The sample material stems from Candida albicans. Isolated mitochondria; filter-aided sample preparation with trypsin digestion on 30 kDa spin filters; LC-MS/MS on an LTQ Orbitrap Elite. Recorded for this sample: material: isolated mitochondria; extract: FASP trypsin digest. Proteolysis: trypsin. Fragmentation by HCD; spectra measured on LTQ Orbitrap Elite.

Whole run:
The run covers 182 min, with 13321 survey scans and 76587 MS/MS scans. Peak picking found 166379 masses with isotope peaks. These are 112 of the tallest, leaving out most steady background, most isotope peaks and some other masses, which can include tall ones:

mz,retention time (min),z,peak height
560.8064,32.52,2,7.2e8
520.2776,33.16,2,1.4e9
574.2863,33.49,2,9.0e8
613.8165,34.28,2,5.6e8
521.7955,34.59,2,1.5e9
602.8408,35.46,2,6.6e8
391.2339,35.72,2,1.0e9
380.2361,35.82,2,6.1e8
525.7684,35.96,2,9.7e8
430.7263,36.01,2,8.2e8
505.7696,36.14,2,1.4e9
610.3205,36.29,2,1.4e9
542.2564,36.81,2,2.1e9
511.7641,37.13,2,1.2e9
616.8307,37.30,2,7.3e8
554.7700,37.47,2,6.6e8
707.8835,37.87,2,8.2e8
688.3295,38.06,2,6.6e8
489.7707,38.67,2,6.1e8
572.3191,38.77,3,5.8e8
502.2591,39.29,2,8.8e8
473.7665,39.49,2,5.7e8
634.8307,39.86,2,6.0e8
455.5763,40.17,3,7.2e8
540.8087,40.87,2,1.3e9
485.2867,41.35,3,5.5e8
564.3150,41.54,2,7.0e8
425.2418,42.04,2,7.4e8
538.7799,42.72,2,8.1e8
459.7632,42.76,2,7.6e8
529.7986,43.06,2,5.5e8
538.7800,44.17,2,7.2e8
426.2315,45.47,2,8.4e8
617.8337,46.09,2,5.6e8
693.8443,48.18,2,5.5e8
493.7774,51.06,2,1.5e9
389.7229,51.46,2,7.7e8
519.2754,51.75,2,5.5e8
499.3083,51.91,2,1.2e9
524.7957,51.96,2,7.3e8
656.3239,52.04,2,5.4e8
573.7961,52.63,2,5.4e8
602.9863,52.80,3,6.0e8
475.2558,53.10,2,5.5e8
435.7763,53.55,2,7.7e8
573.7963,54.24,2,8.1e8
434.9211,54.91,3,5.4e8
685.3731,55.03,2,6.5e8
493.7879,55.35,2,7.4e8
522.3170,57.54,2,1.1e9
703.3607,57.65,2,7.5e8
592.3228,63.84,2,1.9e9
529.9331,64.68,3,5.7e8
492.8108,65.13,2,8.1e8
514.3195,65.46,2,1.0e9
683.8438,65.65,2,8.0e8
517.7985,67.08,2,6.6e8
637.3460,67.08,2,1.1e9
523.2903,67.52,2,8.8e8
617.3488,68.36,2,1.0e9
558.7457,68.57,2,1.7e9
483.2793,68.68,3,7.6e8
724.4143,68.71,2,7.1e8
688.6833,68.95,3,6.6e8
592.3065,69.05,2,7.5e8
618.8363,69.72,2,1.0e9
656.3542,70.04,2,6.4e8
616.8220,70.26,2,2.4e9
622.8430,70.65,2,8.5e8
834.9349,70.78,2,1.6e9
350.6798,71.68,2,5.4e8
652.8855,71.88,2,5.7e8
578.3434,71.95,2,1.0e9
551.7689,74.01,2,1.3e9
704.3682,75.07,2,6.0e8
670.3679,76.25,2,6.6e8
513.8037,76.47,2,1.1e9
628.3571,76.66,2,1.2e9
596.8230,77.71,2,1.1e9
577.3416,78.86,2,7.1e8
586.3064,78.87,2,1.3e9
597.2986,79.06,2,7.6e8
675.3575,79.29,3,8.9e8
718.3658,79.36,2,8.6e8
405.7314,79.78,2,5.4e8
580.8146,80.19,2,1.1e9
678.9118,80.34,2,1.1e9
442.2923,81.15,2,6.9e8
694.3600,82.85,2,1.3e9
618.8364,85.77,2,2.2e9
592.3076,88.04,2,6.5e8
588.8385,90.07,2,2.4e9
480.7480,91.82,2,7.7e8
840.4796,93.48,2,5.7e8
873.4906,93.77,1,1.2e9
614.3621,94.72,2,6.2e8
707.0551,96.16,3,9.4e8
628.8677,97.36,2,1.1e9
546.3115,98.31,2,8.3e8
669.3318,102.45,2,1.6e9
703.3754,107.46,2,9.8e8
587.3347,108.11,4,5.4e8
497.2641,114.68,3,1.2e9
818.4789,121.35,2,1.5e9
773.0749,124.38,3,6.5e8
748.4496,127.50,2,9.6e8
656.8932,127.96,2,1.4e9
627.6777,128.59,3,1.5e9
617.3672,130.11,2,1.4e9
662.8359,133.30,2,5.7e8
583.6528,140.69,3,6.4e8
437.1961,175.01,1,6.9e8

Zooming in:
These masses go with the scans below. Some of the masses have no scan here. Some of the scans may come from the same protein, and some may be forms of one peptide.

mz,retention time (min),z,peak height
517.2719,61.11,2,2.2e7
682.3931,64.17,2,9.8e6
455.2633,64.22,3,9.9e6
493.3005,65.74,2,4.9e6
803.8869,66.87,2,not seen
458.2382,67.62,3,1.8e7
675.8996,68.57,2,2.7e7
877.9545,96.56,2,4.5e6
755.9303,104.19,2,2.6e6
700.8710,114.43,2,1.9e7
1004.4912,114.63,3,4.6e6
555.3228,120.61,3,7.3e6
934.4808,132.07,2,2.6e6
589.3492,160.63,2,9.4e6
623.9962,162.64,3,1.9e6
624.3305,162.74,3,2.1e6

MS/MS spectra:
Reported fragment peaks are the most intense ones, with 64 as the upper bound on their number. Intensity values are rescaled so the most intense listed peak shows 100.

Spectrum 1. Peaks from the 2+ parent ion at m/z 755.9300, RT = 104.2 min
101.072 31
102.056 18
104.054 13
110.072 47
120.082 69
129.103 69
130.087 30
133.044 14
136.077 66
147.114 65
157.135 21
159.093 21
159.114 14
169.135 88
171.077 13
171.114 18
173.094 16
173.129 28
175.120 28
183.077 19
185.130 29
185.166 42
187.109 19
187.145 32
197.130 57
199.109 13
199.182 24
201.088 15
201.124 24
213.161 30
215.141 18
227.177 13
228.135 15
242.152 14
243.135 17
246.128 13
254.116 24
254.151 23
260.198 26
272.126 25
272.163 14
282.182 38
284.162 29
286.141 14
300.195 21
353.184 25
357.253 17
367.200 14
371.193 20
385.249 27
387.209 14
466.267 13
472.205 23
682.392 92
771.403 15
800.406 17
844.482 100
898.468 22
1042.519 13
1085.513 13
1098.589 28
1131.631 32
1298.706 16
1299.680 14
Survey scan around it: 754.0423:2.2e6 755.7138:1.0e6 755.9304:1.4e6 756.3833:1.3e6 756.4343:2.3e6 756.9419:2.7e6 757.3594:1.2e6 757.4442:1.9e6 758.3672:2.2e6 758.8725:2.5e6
Annotation:
175.120,y1 +R
682.392,y6
898.468,y8 +TD
1098.589,y10 +SI
1298.706,y12 +SI
213.161,b2 +LV
300.195,b3 +S
282.182,b3-18
185.166,a2
102.056,imm. E
Assignment: LVSISITDPAPEIR, 90%

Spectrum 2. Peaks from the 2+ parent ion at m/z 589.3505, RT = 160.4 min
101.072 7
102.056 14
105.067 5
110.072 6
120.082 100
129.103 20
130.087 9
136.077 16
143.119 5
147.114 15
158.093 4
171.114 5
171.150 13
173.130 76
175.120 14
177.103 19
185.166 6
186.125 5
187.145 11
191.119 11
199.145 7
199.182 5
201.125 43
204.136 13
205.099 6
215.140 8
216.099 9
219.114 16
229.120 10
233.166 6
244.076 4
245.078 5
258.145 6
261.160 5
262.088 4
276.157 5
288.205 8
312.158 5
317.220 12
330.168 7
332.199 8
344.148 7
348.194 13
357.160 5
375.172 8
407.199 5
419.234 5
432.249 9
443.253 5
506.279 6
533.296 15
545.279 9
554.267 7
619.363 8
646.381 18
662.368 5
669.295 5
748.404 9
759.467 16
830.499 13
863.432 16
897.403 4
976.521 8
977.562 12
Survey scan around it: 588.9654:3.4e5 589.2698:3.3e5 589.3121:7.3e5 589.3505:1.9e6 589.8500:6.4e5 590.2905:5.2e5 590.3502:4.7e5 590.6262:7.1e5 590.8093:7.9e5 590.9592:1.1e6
Annotation:
147.114,y1 +K
204.136,y2 +G
317.220,y3 +L
432.249,y4 +D
533.296,y5 +T
646.381,y6 +L
759.467,y7 +L
830.499,y8 +A
201.125,b2 +SL
348.194,b3 +F
419.234,b4 +A
129.103,y1-18
130.087,y1-17
186.125,y2-18
258.145,y5-18^2
173.130,a2
143.119,internal LG-28
171.114,internal LG
187.145,internal LT-28
191.119,internal FA-28
215.140,internal LT
219.114,internal FA
229.120,internal DL
233.166,internal LF-28
261.160,internal LF
312.158,internal LTD-18
330.168,internal LTD
332.199,internal LFA
443.253,internal LLTD
120.082,imm. F
Assignment: SLFALLTDLGK, 99%

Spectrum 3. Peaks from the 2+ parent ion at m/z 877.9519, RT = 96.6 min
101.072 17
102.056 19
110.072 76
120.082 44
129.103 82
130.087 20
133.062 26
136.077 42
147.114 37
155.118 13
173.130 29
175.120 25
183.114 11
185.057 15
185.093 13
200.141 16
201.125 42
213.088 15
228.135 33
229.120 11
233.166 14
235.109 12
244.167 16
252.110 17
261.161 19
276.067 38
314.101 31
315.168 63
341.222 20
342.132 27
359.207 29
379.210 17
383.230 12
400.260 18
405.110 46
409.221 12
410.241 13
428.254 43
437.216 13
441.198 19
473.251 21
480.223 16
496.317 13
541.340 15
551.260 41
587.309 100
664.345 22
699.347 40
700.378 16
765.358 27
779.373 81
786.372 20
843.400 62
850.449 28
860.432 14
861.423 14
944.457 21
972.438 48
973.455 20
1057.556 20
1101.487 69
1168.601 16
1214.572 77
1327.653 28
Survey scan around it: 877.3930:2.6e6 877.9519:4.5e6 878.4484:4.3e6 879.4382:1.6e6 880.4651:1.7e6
Annotation:
175.120,y1 +R
359.207,y3 +PS
473.251,y4 +N
699.347,y6 +PE
786.372,y7 +S
843.400,y8 +G
972.438,y9 +E
1101.487,y10 +E
1214.572,y11 +L
1327.653,y12 +L
201.125,b2 +SL
315.168,b3 +N
428.254,b4 +L
541.340,b5 +L
183.114,b2-18
410.241,b4-18
173.130,a2
400.260,a4
341.222,internal LNL
102.056,imm. E
Assignment: SLNLLLEEGSPENPSR, 99%

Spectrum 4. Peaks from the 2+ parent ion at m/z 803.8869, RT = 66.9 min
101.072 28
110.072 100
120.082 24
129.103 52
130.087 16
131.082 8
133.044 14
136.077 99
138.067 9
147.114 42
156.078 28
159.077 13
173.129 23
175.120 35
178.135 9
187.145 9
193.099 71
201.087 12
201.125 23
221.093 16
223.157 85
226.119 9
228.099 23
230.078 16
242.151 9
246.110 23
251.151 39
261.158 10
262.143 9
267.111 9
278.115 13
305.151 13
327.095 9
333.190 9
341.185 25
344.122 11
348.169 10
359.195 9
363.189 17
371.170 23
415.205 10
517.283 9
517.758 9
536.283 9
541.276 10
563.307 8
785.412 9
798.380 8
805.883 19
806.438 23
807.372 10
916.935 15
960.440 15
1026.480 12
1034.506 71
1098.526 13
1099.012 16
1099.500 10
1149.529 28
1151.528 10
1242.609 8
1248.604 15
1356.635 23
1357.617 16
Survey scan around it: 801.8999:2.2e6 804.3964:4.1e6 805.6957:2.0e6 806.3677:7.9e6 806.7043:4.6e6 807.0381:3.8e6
Annotation:
147.114,y1 +K
262.143,y2 +D
363.189,y3 +T
563.307,y5 +SL
807.372,y7 +DE
1356.635,y12
251.151,b2 +HI
536.283,b5 +DGL
129.103,y1-18
130.087,y1-17
348.169,b3-18
223.157,a2
110.072,imm. H
136.077,imm. Y
Assignment: HIDGLTYDESLTDK, 99%

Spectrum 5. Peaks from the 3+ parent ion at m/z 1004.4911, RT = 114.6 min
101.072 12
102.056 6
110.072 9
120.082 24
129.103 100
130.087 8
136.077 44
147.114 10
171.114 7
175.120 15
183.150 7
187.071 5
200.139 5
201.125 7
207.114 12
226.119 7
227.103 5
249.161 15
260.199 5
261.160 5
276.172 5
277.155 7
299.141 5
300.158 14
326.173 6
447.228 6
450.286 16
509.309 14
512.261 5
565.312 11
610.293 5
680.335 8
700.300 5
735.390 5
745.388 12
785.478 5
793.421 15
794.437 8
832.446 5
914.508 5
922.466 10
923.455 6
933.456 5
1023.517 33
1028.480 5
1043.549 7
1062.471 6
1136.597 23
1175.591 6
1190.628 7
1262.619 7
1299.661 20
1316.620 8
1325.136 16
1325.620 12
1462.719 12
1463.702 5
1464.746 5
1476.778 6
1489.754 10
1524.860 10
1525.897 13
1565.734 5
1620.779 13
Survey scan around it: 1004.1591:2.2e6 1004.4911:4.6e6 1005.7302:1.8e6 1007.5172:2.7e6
Annotation:
175.120,y1 +R
450.286,y3 +KF
565.312,y4 +D
680.335,y5 +D
793.421,y6 +I
922.466,y7 +E
1023.517,y8 +T
512.261,y8^2
1136.597,y9 +L
1299.661,y10 +Y
1462.719,y11 +Y
1620.779,y13 +GT
1175.591,b11
1262.619,b12 +S
207.114,a2
101.072,imm. Q
102.056,imm. E
120.082,imm. F
136.077,imm. Y
Assignment: SFKPQGSTDNLSQGTYYLTEIDDKFR selected as M+1, 90%; else SFKPQGSTDNLSQ[+0.9840]GTYYLTEIDDKFR, 5%
Either deamidation, or the instrument picked a heavier isotope.

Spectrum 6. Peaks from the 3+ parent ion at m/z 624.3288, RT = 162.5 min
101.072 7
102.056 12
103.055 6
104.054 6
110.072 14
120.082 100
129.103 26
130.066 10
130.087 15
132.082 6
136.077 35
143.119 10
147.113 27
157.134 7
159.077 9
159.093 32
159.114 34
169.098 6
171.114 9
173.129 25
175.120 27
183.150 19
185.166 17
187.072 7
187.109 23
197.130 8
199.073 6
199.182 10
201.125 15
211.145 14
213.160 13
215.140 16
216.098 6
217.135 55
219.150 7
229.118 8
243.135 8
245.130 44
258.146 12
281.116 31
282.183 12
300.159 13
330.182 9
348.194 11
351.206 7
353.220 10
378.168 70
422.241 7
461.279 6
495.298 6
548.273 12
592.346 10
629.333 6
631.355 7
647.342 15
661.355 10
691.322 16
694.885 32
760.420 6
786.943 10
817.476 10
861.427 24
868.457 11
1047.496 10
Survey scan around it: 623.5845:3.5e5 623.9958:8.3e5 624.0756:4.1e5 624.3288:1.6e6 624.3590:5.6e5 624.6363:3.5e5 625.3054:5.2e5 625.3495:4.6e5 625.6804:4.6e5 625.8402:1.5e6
Annotation:
175.120,y1 +R
691.322,y5
861.427,y7 +GL
187.109,b2 +SV
258.146,b3 +A
169.098,b2-18
592.346,b7-18
159.114,a2
101.072,imm. Q
159.093,imm. W
Assignment: SVAPLAAAAAWGLSQWDR selected as M+1, 85%

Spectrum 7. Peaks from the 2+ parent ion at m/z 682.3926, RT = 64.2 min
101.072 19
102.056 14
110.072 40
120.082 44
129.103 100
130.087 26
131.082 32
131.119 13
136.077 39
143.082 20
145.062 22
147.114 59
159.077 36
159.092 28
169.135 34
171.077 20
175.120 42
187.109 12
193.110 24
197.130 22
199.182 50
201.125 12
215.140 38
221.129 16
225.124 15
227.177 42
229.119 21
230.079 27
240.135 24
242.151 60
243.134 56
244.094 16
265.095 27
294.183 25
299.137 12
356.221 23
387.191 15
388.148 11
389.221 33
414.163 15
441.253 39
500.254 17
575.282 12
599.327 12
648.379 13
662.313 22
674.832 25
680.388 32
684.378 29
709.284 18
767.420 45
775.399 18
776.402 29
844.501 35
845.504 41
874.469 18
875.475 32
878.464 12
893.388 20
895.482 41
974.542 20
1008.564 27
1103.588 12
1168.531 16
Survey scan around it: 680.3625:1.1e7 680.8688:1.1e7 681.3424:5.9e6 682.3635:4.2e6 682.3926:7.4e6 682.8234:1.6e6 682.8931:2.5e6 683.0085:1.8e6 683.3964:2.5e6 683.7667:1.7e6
Annotation:
175.120,y1 +R
680.388,y6
767.420,y7 +S
895.482,y8 +Q
1008.564,y9 +L
243.134,b2 +EL
356.221,b3 +L
225.124,b2-18
102.056,a1
215.140,a2
101.072,imm. Q
110.072,imm. H
Assignment: ELLLQSPSHAIR, 99%

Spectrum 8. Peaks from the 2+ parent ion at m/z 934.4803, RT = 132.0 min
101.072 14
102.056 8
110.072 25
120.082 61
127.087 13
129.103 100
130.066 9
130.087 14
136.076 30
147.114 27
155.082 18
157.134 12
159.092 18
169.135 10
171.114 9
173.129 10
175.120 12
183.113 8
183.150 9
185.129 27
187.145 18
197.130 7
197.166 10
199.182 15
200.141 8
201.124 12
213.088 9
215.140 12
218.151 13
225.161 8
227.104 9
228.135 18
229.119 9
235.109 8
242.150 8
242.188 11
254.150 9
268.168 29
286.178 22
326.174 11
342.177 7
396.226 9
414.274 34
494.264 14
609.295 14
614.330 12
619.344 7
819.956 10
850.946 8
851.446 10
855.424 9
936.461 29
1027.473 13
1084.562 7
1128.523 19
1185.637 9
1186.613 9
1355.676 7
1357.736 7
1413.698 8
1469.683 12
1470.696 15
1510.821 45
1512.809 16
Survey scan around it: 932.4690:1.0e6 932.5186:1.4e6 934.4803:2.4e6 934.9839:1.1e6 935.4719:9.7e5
Annotation:
147.114,y1 +K
218.151,y2 +A
494.264,y4 +FE
609.295,y5 +D
855.424,y7 +FV
1027.473,y9 +GD
1128.523,y10 +T
1355.676,y12 +NL
1469.683,y14 +GG
185.129,b2 +LA
286.178,b3 +T
129.103,y1-18
130.087,y1-17
200.141,y2-18
201.124,y2-17
268.168,b3-18
157.134,a2
228.135,internal LGG
342.177,internal LGGN
102.056,imm. E
120.082,imm. F
1470.696,y14 iso1
Assignment: LATLGGNLTGDFVDFEAK, 99%

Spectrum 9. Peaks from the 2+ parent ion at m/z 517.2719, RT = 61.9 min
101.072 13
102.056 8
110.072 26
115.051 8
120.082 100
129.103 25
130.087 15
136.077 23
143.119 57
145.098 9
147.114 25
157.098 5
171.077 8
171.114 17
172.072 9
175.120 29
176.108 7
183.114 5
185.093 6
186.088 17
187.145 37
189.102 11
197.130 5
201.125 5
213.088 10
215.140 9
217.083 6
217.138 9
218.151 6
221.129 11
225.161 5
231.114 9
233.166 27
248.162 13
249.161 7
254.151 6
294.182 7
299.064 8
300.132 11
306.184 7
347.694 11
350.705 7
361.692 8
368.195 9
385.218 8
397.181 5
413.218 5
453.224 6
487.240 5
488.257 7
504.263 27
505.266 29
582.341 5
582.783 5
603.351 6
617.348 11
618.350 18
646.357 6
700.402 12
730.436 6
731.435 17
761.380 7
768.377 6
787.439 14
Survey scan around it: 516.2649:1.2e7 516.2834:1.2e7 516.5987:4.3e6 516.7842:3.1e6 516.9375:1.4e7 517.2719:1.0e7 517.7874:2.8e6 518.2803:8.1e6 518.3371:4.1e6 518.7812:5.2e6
Annotation:
147.114,y1 +K
248.162,y2 +T
768.377,y6
453.224,y7^2 +H
129.103,y1-18
130.087,y1-17
102.056,imm. E
110.072,imm. H
136.077,imm. Y
Assignment: KHVEEYTK, 65%

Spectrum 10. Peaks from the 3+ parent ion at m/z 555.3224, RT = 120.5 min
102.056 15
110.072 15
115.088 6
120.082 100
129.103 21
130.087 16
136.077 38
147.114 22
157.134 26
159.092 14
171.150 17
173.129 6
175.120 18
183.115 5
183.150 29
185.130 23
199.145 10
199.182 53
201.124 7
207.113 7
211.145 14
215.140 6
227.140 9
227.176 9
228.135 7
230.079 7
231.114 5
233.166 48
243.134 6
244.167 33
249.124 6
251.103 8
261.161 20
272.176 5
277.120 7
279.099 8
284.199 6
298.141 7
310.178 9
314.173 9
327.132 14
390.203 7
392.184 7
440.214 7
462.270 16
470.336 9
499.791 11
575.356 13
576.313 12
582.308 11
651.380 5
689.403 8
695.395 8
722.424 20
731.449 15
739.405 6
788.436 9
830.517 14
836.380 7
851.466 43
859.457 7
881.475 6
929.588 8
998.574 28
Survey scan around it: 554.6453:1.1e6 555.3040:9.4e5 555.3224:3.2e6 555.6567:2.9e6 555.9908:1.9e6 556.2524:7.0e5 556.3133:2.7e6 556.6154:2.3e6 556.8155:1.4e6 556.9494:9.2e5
Annotation:
147.114,y1 +K
310.178,y2 +Y
651.380,y5 +LDI
788.436,y6 +H
998.574,y8 +PL
499.791,y8^2
227.176,b2 +LI
284.199,b3 +G
129.103,y1-18
130.087,y1-17
199.182,a2
228.135,internal IGG
230.079,internal GGD
327.132,internal GGDP
392.184,internal DIY
689.403,internal PLHLDI
110.072,imm. H
136.077,imm. Y
Assignment: LIGGDPLPLHLDIYK, 99%

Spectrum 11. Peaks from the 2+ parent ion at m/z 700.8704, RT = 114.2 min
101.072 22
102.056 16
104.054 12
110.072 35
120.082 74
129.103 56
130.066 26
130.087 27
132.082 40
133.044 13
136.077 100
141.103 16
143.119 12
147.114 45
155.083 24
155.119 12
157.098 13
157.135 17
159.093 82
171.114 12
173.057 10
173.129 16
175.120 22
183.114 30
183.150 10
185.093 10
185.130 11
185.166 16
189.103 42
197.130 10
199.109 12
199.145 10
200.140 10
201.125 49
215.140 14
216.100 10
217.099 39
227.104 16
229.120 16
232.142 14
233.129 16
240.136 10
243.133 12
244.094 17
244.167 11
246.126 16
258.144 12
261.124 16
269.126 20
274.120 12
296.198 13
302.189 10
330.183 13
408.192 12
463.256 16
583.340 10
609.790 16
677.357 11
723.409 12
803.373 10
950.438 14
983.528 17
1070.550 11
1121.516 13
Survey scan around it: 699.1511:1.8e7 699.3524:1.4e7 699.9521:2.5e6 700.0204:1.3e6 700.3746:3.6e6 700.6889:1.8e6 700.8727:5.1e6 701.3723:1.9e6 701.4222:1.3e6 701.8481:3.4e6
Annotation: no ion series assigned
Assignment: no reliable match

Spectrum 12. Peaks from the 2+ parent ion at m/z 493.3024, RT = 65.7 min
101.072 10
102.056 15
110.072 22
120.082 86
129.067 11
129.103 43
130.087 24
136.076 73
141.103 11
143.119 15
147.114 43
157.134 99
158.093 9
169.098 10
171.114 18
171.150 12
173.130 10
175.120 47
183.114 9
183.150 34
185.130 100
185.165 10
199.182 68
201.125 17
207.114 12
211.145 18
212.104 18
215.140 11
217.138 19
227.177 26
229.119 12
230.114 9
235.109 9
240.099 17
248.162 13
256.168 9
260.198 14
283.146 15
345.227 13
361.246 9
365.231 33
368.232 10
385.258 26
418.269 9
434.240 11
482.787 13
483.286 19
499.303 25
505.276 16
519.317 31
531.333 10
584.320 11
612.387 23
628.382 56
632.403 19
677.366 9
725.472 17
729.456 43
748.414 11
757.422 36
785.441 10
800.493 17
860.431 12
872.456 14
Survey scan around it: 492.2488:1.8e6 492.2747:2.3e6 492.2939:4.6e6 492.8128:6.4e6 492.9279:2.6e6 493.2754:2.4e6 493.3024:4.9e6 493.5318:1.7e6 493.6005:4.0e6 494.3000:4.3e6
Annotation: no ion series assigned
Assignment: none found
Several fragments fit a peptide of similar m/z: ALAPITGTLK [z=2] - y1 147.114, b2 185.130, b3 256.168, y2 260.198, y3 361.246, y4 418.269, y5 519.317, y6 632.403, y7 729.456, y8 800.493

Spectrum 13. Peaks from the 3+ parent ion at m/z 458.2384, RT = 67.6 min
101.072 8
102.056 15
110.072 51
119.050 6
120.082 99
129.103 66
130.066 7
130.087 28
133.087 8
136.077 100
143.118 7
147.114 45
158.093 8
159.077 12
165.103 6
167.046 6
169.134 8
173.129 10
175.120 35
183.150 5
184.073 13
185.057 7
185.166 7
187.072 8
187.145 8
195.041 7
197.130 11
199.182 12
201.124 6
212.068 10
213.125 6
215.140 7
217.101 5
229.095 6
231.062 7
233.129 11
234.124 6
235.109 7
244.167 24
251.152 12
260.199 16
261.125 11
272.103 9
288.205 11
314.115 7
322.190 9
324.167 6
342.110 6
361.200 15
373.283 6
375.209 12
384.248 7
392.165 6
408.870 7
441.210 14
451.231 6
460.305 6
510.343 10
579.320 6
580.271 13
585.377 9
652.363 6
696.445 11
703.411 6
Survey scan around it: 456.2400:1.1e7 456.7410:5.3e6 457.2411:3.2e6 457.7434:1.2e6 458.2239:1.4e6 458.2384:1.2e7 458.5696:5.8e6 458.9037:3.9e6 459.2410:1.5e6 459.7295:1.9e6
Annotation:
147.114,y1 +K
260.199,y2 +L
373.283,y3 +I
187.145,y3^2
510.343,y4 +H
696.445,y6 +SV
384.248,y7^2 +A
229.095,b2 +NN
129.103,y1-18
130.087,y1-17
212.068,b2-17
324.167,internal SVH
110.072,imm. H
120.082,imm. F
Assignment: NNFDDASVHILK, 90%

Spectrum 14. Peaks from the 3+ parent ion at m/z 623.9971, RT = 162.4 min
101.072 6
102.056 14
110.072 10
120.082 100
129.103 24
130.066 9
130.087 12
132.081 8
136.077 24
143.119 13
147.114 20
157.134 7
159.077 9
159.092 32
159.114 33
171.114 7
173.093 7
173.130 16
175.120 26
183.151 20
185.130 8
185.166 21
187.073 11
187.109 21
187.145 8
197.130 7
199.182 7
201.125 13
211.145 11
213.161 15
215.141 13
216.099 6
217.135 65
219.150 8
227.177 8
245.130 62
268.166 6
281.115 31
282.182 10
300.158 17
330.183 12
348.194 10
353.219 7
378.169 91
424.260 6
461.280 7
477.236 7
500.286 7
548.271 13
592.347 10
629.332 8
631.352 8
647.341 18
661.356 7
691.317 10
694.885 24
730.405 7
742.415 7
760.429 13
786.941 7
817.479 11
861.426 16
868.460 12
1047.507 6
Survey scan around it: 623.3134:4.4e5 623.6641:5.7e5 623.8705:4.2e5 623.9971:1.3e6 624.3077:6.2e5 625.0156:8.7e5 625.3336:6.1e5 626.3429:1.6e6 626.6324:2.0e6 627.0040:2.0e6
Annotation:
175.120,y1 +R
691.317,y5
861.426,y7 +GL
1047.507,y8 +W
187.109,b2 +SV
592.347,b7-18
159.114,a2
101.072,imm. Q
159.092,imm. W
Assignment: SVAPLAAAAAWGLSQWDR, 90%

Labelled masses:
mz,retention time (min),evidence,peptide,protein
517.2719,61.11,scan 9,KHVEEYTK (uncertain),"TOR1, if the peptide is right"
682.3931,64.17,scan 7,ELLLQSPSHAIR,TOR1
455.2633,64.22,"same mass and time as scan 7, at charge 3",ELLLQSPSHAIR,TOR1
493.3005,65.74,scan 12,no label,-
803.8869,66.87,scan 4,HIDGLTYDESLTDK,ERG13
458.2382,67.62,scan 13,NNFDDASVHILK,TOR1
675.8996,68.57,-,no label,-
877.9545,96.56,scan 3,SLNLLLEEGSPENPSR,TOR1
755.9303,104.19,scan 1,LVSISITDPAPEIR,TOR1
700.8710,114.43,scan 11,no label,-
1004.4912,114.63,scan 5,SFKPQGSTDNLSQGTYYLTEIDDKFR selected as M+1,ERG13
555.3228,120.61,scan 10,LIGGDPLPLHLDIYK,TOR1
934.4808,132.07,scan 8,LATLGGNLTGDFVDFEAK,TOR1
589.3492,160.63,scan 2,SLFALLTDLGK,TOR1
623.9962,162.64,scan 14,SVAPLAAAAAWGLSQWDR,TOR1
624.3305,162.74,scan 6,SVAPLAAAAAWGLSQWDR selected as M+1,TOR1

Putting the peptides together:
- Scans 1, 2, 3, 6, 7, 8, 10, 13 and 14: 8 peptides of Serine/threonine-protein kinase TOR (TOR1, A0A1D8PHX3). These scans cover residues 134-151, 640-653, 1184-1198, 1249-1260, 1465-1482, 1509-1520, 1629-1644 and 1905-1915 of its 2482 residues. Scan 9 may belong here too.
- Scans 4 and 5: 2 peptides of Hydroxymethylglutaryl-CoA synthase (ERG13, A0A1D8PTW6). These scans cover residues 287-300 and 419-444 of its 451 residues.